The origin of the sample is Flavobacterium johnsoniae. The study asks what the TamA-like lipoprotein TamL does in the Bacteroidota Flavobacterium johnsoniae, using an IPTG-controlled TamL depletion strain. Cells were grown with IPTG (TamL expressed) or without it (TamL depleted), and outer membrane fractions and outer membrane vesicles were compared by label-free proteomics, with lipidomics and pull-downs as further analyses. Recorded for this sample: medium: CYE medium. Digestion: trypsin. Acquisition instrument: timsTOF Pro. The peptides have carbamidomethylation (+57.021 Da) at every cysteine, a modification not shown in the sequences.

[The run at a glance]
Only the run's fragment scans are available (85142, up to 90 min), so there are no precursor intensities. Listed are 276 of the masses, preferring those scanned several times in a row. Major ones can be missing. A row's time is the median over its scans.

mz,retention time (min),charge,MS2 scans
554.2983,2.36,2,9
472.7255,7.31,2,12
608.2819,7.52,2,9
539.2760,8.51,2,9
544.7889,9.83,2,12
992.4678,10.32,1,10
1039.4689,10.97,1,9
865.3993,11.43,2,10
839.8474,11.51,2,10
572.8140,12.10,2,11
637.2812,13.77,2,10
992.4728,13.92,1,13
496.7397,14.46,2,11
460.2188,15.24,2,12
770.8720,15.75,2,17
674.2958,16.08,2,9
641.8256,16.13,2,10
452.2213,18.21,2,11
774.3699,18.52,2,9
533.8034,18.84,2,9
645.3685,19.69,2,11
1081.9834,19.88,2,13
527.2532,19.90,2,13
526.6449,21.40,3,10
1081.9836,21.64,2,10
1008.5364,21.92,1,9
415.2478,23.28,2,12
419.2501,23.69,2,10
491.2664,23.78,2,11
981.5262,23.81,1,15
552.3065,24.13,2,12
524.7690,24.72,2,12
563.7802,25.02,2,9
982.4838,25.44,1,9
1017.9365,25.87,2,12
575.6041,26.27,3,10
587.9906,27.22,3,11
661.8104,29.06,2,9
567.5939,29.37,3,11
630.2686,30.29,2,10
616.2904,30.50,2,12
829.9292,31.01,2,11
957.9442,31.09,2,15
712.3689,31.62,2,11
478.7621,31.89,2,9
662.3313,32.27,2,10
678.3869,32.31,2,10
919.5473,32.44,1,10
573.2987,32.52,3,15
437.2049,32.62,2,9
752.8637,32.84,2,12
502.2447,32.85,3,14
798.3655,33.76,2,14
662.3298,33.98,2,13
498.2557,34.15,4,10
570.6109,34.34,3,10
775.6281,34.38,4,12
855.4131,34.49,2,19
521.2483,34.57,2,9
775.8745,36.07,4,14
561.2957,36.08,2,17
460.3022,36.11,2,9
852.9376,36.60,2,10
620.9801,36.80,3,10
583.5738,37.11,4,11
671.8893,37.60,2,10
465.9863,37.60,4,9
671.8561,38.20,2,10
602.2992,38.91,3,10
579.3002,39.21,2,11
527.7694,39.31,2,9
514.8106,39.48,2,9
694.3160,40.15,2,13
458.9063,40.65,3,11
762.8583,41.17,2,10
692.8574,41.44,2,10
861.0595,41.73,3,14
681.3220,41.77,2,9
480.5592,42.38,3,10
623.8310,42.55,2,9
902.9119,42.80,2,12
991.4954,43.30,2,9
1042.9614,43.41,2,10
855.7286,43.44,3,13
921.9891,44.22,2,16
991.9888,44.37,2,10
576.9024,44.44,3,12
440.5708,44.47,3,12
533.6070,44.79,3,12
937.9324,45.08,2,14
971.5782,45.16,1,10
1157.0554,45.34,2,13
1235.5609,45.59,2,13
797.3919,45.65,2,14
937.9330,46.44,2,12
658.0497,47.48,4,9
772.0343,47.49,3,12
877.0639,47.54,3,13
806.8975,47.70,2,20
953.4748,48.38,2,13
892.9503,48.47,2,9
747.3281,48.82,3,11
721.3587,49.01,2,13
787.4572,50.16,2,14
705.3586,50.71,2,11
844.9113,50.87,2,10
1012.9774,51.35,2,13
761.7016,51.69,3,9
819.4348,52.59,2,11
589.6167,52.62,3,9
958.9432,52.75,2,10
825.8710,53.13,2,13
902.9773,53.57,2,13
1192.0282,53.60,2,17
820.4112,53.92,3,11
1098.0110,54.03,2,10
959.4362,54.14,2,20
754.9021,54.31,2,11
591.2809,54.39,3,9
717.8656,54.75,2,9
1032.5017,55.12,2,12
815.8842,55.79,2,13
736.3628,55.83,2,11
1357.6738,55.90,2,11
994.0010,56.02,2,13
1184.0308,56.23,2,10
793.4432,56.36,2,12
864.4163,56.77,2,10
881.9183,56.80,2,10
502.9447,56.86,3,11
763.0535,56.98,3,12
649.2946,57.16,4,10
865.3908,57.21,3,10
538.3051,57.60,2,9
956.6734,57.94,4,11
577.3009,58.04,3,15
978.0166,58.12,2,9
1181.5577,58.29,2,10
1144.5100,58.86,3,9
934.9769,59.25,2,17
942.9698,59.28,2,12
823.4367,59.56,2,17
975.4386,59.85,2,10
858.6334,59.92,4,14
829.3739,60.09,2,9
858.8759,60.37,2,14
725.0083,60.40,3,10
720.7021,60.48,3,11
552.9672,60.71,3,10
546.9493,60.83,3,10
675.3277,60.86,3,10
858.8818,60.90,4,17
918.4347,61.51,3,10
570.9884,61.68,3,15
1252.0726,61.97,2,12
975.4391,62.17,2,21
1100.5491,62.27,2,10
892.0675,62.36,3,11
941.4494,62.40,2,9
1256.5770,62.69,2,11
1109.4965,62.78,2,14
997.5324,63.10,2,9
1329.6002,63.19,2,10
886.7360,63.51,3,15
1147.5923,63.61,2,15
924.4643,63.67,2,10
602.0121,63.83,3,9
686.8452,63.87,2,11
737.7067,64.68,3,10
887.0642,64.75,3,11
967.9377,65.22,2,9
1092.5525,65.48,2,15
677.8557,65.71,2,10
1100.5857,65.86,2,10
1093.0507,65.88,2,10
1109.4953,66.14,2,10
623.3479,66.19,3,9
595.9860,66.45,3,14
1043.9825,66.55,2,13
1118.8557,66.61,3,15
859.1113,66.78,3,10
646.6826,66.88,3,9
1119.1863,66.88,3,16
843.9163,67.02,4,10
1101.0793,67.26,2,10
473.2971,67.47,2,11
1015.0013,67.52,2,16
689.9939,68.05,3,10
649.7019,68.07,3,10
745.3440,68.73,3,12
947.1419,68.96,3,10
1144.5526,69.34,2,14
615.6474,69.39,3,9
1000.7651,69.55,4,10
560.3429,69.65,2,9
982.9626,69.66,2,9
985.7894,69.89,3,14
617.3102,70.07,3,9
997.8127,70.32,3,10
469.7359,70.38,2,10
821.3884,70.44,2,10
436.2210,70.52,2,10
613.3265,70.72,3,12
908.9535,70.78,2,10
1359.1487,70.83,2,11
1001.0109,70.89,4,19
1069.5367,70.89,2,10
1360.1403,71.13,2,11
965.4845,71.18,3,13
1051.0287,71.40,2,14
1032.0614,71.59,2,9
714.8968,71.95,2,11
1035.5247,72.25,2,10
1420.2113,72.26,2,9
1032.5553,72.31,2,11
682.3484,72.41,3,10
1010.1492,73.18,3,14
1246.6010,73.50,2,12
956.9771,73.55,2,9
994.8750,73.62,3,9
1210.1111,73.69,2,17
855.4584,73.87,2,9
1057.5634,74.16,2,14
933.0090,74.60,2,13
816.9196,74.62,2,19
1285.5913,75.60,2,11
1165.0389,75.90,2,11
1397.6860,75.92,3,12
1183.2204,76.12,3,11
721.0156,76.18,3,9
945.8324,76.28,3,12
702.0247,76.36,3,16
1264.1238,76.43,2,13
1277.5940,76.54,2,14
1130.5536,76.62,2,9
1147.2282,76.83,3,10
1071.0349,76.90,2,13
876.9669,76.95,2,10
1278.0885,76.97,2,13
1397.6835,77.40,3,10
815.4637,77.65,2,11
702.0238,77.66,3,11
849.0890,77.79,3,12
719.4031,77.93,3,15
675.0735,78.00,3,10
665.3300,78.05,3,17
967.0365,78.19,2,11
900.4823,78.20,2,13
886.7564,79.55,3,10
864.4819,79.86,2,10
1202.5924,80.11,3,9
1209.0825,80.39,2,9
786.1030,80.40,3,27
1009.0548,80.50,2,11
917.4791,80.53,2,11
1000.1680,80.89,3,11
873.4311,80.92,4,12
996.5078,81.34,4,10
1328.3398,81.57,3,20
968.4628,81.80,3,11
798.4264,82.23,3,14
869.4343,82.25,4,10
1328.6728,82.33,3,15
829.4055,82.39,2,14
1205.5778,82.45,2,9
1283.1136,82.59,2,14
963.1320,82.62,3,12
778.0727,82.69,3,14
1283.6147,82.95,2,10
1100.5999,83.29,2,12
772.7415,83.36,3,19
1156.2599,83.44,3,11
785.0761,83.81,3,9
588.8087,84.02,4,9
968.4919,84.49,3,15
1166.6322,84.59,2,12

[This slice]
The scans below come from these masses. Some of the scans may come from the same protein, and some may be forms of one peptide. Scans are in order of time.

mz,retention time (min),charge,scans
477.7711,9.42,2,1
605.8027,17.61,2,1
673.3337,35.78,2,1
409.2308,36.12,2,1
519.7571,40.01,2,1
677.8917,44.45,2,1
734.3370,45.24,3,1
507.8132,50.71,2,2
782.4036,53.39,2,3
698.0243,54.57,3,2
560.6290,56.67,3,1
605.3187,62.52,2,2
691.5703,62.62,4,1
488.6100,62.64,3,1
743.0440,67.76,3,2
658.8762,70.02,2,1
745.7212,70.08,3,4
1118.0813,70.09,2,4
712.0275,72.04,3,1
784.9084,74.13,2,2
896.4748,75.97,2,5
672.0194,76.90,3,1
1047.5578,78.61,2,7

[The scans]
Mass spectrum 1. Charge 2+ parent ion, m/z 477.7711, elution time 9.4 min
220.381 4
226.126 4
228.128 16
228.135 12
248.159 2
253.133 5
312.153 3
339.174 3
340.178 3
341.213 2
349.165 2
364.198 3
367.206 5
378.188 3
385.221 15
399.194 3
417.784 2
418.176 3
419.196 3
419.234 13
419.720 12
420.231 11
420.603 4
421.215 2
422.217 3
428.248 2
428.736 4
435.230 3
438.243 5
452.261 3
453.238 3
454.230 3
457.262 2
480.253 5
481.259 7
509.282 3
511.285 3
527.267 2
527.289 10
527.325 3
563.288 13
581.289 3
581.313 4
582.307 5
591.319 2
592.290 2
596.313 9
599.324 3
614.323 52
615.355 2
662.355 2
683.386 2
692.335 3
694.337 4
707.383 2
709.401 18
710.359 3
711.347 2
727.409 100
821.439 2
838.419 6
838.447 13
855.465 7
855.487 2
Leading candidate: VQLSAAHTK (prob. 0.99)
Source protein: 2-amino-3-ketobutyrate coenzyme A ligase (kbl, A5FM40)
Labelled peaks:
y7 727.409
y6 614.323
y7-H2O 709.401
y3 385.221
y8-H2O++ 419.234
y8-NH3 838.447
b2 228.135
y8-NH3++ 419.720
y5 527.289
y6-H2O 596.313
y8 855.465
y4-H2O 438.243
y3-H2O 367.206
y5-H2O 509.282
b7 707.383
y2 248.159
b3 341.213
b4 428.248

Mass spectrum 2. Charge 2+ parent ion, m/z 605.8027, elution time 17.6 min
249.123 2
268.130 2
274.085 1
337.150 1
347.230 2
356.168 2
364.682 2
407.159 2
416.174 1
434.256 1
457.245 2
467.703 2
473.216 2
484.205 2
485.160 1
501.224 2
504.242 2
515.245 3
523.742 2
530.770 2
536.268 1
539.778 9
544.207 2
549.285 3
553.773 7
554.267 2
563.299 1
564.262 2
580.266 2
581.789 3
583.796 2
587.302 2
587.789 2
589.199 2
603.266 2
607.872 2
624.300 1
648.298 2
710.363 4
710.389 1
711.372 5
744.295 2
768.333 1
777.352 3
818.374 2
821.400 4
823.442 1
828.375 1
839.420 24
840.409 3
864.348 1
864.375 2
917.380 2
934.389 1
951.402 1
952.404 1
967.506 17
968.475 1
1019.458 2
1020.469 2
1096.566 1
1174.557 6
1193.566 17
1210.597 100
Leading candidate: NEKEFESSLK (prob. 0.99)
Source protein: Sec translocon accessory complex subunit YajC (SAMN05444388_10658, A0A1M7C745)
Labelled peaks:
prec 1210.597
y7 839.420
y8 967.506
y9-H2O++ 539.778
y6 710.363
y7-H2O 821.400
b6 777.352
y3 347.230
b9-H2O++ 523.742
b4-NH3 484.205
b4 501.224
b5 648.298
b7 864.375
y5 563.299
y4 434.256
b8-NH3 934.389
b8 iso1 952.404
b8 951.402
y9 1096.566

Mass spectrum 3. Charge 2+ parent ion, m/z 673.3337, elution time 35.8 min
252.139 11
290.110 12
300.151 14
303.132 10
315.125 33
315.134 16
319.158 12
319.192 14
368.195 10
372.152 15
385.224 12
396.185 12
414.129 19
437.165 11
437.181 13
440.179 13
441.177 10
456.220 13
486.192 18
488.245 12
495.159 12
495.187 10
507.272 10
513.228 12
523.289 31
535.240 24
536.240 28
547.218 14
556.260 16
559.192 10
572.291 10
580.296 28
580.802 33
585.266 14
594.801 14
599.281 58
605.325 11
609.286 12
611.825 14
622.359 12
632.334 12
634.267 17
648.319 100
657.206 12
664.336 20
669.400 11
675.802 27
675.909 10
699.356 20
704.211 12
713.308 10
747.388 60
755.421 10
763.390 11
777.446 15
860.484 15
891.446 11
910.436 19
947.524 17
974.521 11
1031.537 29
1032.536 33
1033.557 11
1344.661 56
Leading candidate: none found

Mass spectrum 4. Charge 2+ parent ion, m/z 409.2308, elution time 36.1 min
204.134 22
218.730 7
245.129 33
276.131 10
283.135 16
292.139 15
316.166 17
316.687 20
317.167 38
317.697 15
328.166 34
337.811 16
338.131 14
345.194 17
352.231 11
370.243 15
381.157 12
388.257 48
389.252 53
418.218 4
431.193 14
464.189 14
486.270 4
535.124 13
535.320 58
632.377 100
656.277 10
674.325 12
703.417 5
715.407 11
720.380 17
Leading candidate: NAPFAIGK (prob. 0.99)
Source protein: Enoyl-CoA hydratase/isomerase (Fjoh_0936, A5FLF7)
Labelled peaks:
y6 632.377
y5 535.320
y4 388.257
y2 204.134
y6++ 316.687
internal APF 316.166
b3 283.135
y4-H2O 370.243
y7 703.417
internal PFAIG 486.270

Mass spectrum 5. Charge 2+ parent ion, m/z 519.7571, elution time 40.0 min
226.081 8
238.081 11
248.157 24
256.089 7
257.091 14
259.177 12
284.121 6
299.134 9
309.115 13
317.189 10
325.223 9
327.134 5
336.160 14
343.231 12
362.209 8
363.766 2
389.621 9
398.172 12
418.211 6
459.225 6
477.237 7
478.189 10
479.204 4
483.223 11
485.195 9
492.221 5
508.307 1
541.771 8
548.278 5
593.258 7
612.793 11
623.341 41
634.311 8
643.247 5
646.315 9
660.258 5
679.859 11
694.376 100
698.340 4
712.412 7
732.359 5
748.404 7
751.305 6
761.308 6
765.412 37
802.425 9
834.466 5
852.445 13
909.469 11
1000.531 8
Leading candidate: EGSAADFLTK (prob. 0.99)
Source protein: Aspartate kinase (SAMN05444388_101444, A0A1M5GK88)
Labelled peaks:
y6 694.376
y5 623.341
y7 765.412
y2 248.157
y8 852.445
y3-H2O 343.231
b5-H2O 398.172
y9 909.469
internal FLT 362.209
b3-H2O 256.089
internal DFLT 477.237
y8-NH3++ 418.211
b7-H2O 660.258
b4-H2O 327.134
y4 508.307

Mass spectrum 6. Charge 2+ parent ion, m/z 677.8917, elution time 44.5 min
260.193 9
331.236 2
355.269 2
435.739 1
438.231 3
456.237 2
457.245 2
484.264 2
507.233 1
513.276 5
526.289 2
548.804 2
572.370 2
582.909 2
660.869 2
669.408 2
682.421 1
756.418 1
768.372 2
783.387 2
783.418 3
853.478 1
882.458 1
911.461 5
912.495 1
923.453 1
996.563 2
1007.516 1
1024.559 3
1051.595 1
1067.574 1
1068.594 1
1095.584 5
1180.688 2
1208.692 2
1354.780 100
Leading candidate: GAAANRIEQLALK (prob. 0.90)
Source protein: Glycosyltransferase family 4 (Fjoh_1038, A5FL46)
Labelled peaks:
prec 1354.780
y2 260.193
b9 911.461
b11 1095.584
b10 1024.559
b8 783.418
b9++ 456.237
y5 572.370
y3 331.236
b12 1208.692
b10-NH3 1007.516

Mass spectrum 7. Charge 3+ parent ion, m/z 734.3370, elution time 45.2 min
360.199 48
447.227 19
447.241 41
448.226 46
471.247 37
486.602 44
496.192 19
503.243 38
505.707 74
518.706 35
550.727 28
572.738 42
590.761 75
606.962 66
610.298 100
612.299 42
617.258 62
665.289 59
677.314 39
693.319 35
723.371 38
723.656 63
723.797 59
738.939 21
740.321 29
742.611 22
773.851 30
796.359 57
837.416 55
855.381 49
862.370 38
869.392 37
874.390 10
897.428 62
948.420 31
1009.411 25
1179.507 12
Leading candidate: no reliable match

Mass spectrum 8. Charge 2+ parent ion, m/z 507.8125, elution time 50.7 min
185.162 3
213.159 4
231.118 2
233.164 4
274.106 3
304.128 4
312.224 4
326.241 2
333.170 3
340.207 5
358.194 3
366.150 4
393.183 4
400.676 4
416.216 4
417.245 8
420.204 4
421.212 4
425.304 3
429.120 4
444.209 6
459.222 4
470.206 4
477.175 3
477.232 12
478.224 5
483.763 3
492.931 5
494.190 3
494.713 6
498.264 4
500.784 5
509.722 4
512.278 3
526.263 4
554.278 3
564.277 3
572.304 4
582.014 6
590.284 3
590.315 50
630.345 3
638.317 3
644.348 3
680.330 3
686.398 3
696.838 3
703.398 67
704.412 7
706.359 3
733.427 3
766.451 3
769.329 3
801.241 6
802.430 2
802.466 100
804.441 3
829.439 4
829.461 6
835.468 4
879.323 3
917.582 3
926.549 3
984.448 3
Leading candidate: VIVLIGSGEK (prob. 0.99)
Source protein: Enoyl-CoA hydratase/isomerase (Fjoh_0936, A5FLF7)
Labelled peaks:
y8 802.466
y7 703.398
y6 590.315
y5 477.232
b3 312.224
y6-H2O 572.304
y4 420.204
b2 213.159
y5-H2O 459.222
b4 425.304
a2 185.162
internal IVL 326.241

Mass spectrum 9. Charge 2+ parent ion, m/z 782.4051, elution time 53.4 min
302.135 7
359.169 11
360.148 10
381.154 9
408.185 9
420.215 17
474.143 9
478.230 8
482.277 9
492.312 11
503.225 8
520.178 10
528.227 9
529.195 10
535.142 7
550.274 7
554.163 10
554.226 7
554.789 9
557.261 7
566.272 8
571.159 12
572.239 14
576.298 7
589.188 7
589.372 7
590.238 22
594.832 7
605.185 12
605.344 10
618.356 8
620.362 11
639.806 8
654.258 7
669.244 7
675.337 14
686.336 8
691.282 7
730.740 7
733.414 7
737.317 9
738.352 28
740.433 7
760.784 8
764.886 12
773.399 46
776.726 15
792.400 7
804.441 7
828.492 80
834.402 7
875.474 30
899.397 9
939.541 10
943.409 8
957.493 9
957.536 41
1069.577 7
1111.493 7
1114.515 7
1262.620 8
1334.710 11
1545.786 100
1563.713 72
Leading candidate: QTFTEEPITQTIR (prob. 0.90)
Source protein: Predicted Zn-dependent peptidase (SAMN05444388_101390, A0A1M6R2U3)
Labelled peaks:
y7 828.492
prec-H2O++ 773.399
y8 957.536
b5-NH3 590.238
y11 1334.710
b3-H2O 359.169
y5 618.356
b4 478.230

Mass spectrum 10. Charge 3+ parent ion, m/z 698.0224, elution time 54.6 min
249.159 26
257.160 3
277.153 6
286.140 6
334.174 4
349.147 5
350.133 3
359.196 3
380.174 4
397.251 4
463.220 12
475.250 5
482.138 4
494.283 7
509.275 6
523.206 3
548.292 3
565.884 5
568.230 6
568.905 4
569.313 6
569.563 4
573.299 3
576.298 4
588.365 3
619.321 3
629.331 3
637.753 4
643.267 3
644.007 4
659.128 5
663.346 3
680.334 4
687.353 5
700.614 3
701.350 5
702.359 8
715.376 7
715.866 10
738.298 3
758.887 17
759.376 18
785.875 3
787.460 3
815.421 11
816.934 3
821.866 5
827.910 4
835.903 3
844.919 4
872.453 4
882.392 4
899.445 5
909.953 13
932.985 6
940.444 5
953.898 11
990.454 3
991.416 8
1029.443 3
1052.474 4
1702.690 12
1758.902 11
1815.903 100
Leading candidate: YIGELSGDLQNDKGNLEVK (prob. 0.90)
Source protein: Aspartate kinase (SAMN05444388_101444, A0A1M5GK88)
Labelled peaks:
y17 1815.903
a2 249.159
y14++ 758.887
b4 463.220
y16 1758.902
y15++ 815.421
b7-H2O 702.359
y13++ 715.376
b2 277.153
internal GDL 286.140
y17-H2O++ 899.445
b5 576.298
b3 334.174
y7 787.460
b6 663.346
y11++ 629.331

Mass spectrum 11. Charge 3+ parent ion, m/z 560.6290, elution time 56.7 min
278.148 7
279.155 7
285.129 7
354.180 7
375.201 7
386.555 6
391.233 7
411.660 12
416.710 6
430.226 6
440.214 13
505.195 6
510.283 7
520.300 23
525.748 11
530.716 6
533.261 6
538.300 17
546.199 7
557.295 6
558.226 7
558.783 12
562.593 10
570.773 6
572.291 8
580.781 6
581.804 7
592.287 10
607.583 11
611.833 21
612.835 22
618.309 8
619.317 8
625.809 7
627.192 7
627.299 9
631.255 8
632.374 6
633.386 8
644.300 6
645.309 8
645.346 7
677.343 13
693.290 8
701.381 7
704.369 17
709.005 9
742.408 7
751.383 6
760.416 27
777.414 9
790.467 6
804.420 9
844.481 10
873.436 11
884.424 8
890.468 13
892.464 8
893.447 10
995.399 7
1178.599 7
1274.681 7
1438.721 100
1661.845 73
Leading candidate: QISEFGKEEIQIMK (prob. 0.90)
Source protein: Glycosyltransferase family 4 (Fjoh_1038, A5FL46)
Labelled peaks:
y12 1438.721
y10++ 611.833
y9++ 538.300
b4-H2O 440.214
y7 890.468
y7-NH3 873.436
b10-H2O++ 572.291
y3 391.233
y5 632.374
b6-H2O 644.300

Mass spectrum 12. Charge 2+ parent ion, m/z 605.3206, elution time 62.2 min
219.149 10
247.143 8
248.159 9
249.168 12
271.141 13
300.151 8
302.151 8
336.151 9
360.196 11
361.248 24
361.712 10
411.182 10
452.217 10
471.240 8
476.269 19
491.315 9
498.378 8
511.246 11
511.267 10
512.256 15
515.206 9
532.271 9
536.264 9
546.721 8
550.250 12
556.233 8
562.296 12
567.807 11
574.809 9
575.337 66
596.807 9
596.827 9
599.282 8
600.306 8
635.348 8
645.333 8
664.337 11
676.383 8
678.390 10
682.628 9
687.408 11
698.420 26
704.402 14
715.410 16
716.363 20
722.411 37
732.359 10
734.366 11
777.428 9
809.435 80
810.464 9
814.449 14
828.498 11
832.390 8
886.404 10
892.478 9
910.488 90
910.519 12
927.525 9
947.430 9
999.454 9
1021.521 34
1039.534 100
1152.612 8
Leading candidate: VAFESLSTLDK (prob. 0.55); else VAEFSLSTLDK (prob. 0.35)
Two adjacent residues could be the other way round.
Source protein: Uncharacterized protein (Fjoh_4081, A5FCI2), if the peptide is right
Labelled peaks (top candidate):
y9 1039.534
y9-H2O 1021.521
b7-H2O 716.363
y4 476.269
b7 734.366
y9-H2O++ 511.267
prec-NH3++ 596.807
y6 676.383

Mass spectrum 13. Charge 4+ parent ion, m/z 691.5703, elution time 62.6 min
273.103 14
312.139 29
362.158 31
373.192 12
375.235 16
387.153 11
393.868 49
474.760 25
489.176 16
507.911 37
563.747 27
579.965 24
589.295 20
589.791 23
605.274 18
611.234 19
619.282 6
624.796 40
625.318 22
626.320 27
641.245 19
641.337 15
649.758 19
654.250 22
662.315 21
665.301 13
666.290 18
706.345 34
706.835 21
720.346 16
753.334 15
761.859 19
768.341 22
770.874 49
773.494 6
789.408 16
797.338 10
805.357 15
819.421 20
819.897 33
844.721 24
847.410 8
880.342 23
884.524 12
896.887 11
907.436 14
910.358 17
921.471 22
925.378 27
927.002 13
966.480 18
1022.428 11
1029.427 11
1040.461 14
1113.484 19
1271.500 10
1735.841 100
Leading candidate: MTPFAGYEMPVQYAGVNHEHETVR (prob. 0.90)
Source protein: Aminomethyltransferase (gcvT, A5FBH2)
Labelled peaks:
y15 1735.841
y11++ 624.796
y12++ 706.345
y14++ 819.897
b3-H2O 312.139
y10++ iso1 589.791
b7 768.341
y10++ 589.295
y13-NH3++ 761.859
b6 605.274
y18+++ 720.346
y3 375.235
y5 641.337
y7 907.436

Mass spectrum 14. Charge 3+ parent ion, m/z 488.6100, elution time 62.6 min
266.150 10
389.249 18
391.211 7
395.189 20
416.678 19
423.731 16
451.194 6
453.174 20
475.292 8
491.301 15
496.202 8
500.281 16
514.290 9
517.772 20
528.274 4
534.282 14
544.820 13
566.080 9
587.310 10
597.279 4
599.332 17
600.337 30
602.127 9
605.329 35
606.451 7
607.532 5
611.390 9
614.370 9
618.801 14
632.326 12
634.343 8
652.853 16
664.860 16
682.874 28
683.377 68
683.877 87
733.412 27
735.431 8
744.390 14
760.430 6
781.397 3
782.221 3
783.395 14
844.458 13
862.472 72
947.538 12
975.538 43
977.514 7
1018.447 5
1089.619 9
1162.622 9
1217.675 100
Leading candidate: VFELLEKDTTLR (prob. 0.99)
Source protein: 2-amino-3-ketobutyrate coenzyme A ligase (kbl, A5FM40)
Labelled peaks:
y10 1217.675
y7 862.472
y8 975.538
y5 605.329
y10-H2O++ 600.337
y11++ 682.874
y6 733.412
y3 389.249
y7-H2O 844.458
y9++ 544.820
y5-H2O 587.310

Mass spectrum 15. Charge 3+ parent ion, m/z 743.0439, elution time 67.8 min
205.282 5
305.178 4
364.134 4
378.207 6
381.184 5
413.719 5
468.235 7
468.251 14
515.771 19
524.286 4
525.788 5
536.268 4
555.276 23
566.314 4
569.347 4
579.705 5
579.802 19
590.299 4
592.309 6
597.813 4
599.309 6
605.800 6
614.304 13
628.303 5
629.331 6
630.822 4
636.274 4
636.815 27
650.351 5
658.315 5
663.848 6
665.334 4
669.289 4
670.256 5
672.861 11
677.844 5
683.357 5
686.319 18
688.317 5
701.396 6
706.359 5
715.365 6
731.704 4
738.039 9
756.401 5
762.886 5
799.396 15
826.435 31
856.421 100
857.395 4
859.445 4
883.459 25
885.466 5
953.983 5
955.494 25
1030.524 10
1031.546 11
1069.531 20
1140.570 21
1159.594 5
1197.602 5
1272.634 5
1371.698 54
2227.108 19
Leading candidate: LREGLDAAGFQNVGIMSYSAK (prob. 0.99)
Source protein: Delta-aminolevulinic acid dehydratase (SAMN05444388_108133, A0A1M5RFL4)
Labelled peaks:
y8 856.421
b13 1371.698
b8 826.435
b12++ 636.815
y9 955.494
b9 883.459
y5 555.276
b11-H2O 1140.570
y10 1069.531
prec 2227.108
b11++ 579.802
b10++ 515.771
y6 686.319
y7 799.396
y4 468.251
b10 1030.524
y11++ 599.309
b7++ 378.207
b13-NH3++ 677.844
b8++ 413.719
y11 1197.602
b12-NH3++ 628.303
b14-NH3++ 706.359
b15-NH3++ 762.886
b12 1272.634
y11-H2O++ 590.299
y3 305.178
y6-NH3 669.289
b5 569.347

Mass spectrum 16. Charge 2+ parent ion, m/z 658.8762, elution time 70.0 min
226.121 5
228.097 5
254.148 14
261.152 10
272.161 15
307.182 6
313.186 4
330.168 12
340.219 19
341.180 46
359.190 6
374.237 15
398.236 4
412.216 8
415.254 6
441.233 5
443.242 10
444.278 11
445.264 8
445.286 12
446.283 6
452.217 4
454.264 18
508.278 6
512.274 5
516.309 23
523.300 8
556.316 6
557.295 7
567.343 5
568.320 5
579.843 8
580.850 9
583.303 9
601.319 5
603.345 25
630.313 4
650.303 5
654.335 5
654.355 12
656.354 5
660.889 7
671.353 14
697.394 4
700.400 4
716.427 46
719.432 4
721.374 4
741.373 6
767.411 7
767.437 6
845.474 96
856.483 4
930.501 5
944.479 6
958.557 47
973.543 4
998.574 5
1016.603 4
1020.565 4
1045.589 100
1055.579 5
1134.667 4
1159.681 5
Leading candidate: SAISLELSAALNK (prob. 0.99)
Source protein: Sec translocon accessory complex subunit YajC (SAMN05444388_10658, A0A1M7C745)
Labelled peaks:
y10 1045.589
y8 845.474
y9 958.557
b4-H2O 341.180
y7 716.427
y6 603.345
y5 516.309
b5-H2O 454.264
y3 374.237
b3 272.161
b3-H2O 254.148
internal SLE 330.168
y2 261.152
b6-H2O 583.303
y10++ 523.300
y11++ 579.843
b4 359.190
b6 601.319

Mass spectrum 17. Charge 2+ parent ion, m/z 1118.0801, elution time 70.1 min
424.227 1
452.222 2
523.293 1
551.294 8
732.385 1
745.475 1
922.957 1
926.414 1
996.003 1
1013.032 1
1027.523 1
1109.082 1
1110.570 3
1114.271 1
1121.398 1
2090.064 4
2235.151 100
Leading candidate: NTVHVPVTVYQVSGEYAMIK (prob. 0.60)
Source protein: Delta-aminolevulinic acid dehydratase (SAMN05444388_108133, A0A1M5RFL4), if the peptide is right
Labelled peaks:
prec 2235.151
b5 551.294
b4 452.222
a4 424.227
prec-H2O++ 1109.082
b17++ 922.957
b14-H2O++ 732.385

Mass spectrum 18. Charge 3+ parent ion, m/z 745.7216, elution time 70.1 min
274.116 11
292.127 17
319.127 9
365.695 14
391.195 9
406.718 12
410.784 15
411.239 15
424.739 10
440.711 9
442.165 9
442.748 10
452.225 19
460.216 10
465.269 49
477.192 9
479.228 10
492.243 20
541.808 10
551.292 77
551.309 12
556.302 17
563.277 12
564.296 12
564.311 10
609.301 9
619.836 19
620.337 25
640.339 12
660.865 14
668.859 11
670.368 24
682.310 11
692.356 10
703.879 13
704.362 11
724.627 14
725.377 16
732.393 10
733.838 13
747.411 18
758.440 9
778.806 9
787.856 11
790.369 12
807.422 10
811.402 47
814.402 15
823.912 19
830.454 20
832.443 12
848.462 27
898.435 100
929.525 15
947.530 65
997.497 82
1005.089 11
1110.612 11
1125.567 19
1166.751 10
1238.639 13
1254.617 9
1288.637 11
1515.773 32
Leading candidate: NTVHVPVTVYQVSGEYAMIK (prob. 0.90)
Source protein: Delta-aminolevulinic acid dehydratase (SAMN05444388_108133, A0A1M5RFL4)
Labelled peaks:
y8 898.435
y9 997.497
b5 551.292
b9 947.530
b9-H2O++ 465.269
y7 811.402
b8 848.462
b11++ iso1 620.337
b8-H2O 830.454
internal TVYQ 492.243
b11++ 619.836
y10 1125.567
b4 452.225
b7 747.411
internal YQ 292.127
b9-H2O 929.525
b7-NH3++ 365.695
b11 1238.639
b13-H2O++ 703.879
y10++ 563.277
b10 1110.612
y11 1288.637
b13-NH3++ 704.362
b14-H2O++ 732.393
b8++ 424.739
internal YAMI 479.228
y8-H2O++ 440.711
internal VYQ 391.195

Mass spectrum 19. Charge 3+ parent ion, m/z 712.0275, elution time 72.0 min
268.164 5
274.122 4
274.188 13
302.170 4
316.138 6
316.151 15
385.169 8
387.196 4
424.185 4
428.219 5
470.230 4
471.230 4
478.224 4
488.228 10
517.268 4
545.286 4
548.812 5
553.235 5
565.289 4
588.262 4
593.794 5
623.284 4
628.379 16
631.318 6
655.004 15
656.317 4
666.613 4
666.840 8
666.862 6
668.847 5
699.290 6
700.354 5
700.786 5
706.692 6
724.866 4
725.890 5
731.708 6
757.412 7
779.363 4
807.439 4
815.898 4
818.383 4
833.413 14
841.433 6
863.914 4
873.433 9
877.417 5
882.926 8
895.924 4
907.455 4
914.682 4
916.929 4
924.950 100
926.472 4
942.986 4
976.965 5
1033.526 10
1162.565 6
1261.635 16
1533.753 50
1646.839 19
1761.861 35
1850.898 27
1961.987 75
Leading candidate: ATISDLSNAVESLSKNDDVR (prob. 0.99)
Source protein: Enoyl-CoA hydratase/isomerase (Fjoh_0936, A5FLF7)
Labelled peaks:
y17++ 924.950
y18 1961.987
y14 1533.753
y16 1761.861
y15 1646.839
y11 1261.635
internal ISD 316.151
y7 833.413
y2 274.188
b5 488.228
y9 1033.526
b9 873.433
y12++ 666.840
y10 1162.565
y11++ 631.318
b3-H2O 268.164
internal TIS 302.170
b5-H2O 470.230
y9++ 517.268

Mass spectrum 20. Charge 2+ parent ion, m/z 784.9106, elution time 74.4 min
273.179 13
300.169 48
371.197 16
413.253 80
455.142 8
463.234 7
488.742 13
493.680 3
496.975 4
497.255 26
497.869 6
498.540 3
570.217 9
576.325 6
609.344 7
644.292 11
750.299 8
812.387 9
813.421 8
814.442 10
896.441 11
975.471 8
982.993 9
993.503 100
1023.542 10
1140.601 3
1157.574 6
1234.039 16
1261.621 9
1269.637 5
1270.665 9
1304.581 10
Leading candidate: LWIYPSNSSNIFK (prob. 0.90)
Source protein: Glycosyltransferase family 4 (Fjoh_1038, A5FL46)
Labelled peaks:
y9 993.503
b3 413.253
b2 300.169
y9++ 497.255
y9-NH3++ 488.742
y8 896.441
y9-H2O 975.471
internal WIY 463.234
b4 576.325
y11 1269.637

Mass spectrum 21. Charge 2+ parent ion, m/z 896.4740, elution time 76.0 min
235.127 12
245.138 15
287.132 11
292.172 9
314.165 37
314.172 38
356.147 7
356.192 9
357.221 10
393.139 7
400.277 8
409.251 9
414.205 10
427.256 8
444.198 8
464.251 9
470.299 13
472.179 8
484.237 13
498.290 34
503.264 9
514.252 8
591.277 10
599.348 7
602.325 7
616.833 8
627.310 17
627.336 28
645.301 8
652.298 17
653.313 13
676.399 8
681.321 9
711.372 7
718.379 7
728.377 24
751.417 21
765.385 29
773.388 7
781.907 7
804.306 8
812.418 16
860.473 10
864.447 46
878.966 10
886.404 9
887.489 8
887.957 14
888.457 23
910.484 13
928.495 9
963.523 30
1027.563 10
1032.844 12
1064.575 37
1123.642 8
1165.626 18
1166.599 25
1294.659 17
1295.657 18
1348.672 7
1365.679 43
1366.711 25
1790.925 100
Leading candidate: IAELAETTVVIETMSGK (prob. 0.99)
Source protein: Sec translocon accessory complex subunit YajC (SAMN05444388_10658, A0A1M7C745)
Labelled peaks:
y8 864.447
y13 1365.679
b3 314.172
y10 1064.575
b5 498.290
y9 963.523
y7 765.385
b6 627.336
b7 728.377
prec-NH3++ iso1 888.457
y11 1165.626
y12 iso1 1295.657
y12 1294.659
y6 652.298
prec-NH3++ 887.957
a5 470.299
b9-H2O 910.484
b10 1027.563
b9 928.495
b4-H2O 409.251
b4 427.256
y13-NH3 1348.672

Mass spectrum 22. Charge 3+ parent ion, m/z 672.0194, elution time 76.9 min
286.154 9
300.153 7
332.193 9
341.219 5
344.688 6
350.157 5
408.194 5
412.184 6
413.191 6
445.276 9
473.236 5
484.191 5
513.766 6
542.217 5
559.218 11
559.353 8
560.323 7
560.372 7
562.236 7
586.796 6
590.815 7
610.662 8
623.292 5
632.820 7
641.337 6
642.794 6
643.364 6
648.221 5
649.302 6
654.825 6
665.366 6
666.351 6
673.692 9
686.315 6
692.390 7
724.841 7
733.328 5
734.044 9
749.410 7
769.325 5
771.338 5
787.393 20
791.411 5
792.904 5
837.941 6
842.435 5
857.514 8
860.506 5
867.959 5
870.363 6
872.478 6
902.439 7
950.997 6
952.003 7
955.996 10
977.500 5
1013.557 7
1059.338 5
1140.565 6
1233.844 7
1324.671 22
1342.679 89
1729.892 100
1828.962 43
Leading candidate: NAVGVFDVSHMGEILIQGK (prob. 0.90)
Source protein: Aminomethyltransferase (gcvT, A5FBH2)
Labelled peaks:
y16 1729.892
y17 1828.962
y3 332.193
y4 445.276
y8 857.514
internal GEI 300.153
b7-NH3 686.315

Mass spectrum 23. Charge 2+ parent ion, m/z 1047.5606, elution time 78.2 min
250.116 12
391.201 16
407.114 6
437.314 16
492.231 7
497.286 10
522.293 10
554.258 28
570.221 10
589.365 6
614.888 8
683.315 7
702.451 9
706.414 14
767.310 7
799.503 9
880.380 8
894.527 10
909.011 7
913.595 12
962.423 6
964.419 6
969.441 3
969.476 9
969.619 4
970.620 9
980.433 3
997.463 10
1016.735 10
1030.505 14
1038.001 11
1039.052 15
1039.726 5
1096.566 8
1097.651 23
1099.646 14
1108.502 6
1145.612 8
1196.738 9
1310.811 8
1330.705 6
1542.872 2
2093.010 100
Leading candidate: NYLYETNVGAGLPLIDTIK (prob. 0.99)
Source protein: Aspartate kinase (SAMN05444388_101444, A0A1M5GK88)
Labelled peaks:
b4 554.258
y11 1097.651
b3 391.201
internal LPLI 437.314
prec-NH3++ 1039.052
y14++ 706.414
a2 250.116
b8 997.463
y7 799.503
y12 1196.738
y6 702.451
a8 969.476
b7-H2O 880.380
b5 683.315
b6-NH3 767.310
y17++ 909.011
y5 589.365
b10-NH3 1108.502
y9 969.619
b8-NH3 980.433

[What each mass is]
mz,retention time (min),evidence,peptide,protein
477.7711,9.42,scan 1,VQLSAAHTK,kbl
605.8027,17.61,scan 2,NEKEFESSLK,Sec translocon accessory complex subunit YajC (A0A1M7C745)
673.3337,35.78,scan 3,unlabelled,-
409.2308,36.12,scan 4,NAPFAIGK,Enoyl-CoA hydratase/isomerase (A5FLF7)
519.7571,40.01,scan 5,EGSAADFLTK,Aspartate kinase (A0A1M5GK88)
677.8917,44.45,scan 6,GAAANRIEQLALK,Glycosyltransferase family 4 (A5FL46)
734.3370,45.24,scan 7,unlabelled,-
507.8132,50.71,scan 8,VIVLIGSGEK,Enoyl-CoA hydratase/isomerase (A5FLF7)
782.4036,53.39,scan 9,QTFTEEPITQTIR,Predicted Zn-dependent peptidase (A0A1M6R2U3)
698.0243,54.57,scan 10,YIGELSGDLQNDKGNLEVK,Aspartate kinase (A0A1M5GK88)
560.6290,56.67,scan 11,QISEFGKEEIQIMK,Glycosyltransferase family 4 (A5FL46)
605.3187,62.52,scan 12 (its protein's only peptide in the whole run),VAFESLSTLDK (uncertain),"Uncharacterized protein (A5FCI2), if the peptide is right (rests on one peptide)"
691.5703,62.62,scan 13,MTPFAGYEMPVQYAGVNHEHETVR,gcvT
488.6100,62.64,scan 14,VFELLEKDTTLR,kbl
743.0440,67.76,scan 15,LREGLDAAGFQNVGIMSYSAK,Delta-aminolevulinic acid dehydratase (A0A1M5RFL4)
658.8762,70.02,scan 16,SAISLELSAALNK,Sec translocon accessory complex subunit YajC (A0A1M7C745)
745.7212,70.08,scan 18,NTVHVPVTVYQVSGEYAMIK,Delta-aminolevulinic acid dehydratase (A0A1M5RFL4)
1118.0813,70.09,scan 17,NTVHVPVTVYQVSGEYAMIK (uncertain),"Delta-aminolevulinic acid dehydratase (A0A1M5RFL4), if the peptide is right"
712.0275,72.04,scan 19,ATISDLSNAVESLSKNDDVR,Enoyl-CoA hydratase/isomerase (A5FLF7)
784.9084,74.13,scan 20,LWIYPSNSSNIFK,Glycosyltransferase family 4 (A5FL46)
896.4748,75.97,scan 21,IAELAETTVVIETMSGK,Sec translocon accessory complex subunit YajC (A0A1M7C745)
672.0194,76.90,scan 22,NAVGVFDVSHMGEILIQGK,gcvT
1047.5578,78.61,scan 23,NYLYETNVGAGLPLIDTIK,Aspartate kinase (A0A1M5GK88)

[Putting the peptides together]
- Scans 1 and 14: 2 peptides of 2-amino-3-ketobutyrate coenzyme A ligase (kbl, A5FM40). These scans cover residues 288-299 and 369-377 of its 397 residues.
- Scans 2, 16 and 21: 3 peptides of Sec translocon accessory complex subunit YajC (SAMN05444388_10658, A0A1M7C745). These scans cover residues 31-40, 55-71 and 77-89 of its 91 residues.
- Scans 4, 8 and 19: 3 peptides of Enoyl-CoA hydratase/isomerase (Fjoh_0936, A5FLF7). These scans cover residues 31-60 and 203-210 of its 260 residues.
- Scans 5, 10 and 23: 3 peptides of Aspartate kinase (SAMN05444388_101444, A0A1M5GK88). These scans cover residues 585-603, 695-704 and 727-745 of its 804 residues.
- Scans 6, 11 and 20: 3 peptides of Glycosyltransferase family 4 (Fjoh_1038, A5FL46). These scans cover residues 16-28, 72-84 and 356-369 of its 395 residues.
- Scans 13 and 22: 2 peptides of Aminomethyltransferase (gcvT, A5FBH2). These scans cover residues 24-66 of its 369 residues.
- Scans 15 and 18: 2 peptides of Delta-aminolevulinic acid dehydratase (SAMN05444388_108133, A0A1M5RFL4). These scans cover residues 176-196 and 269-288 of its 331 residues. Scan 17 may belong here too.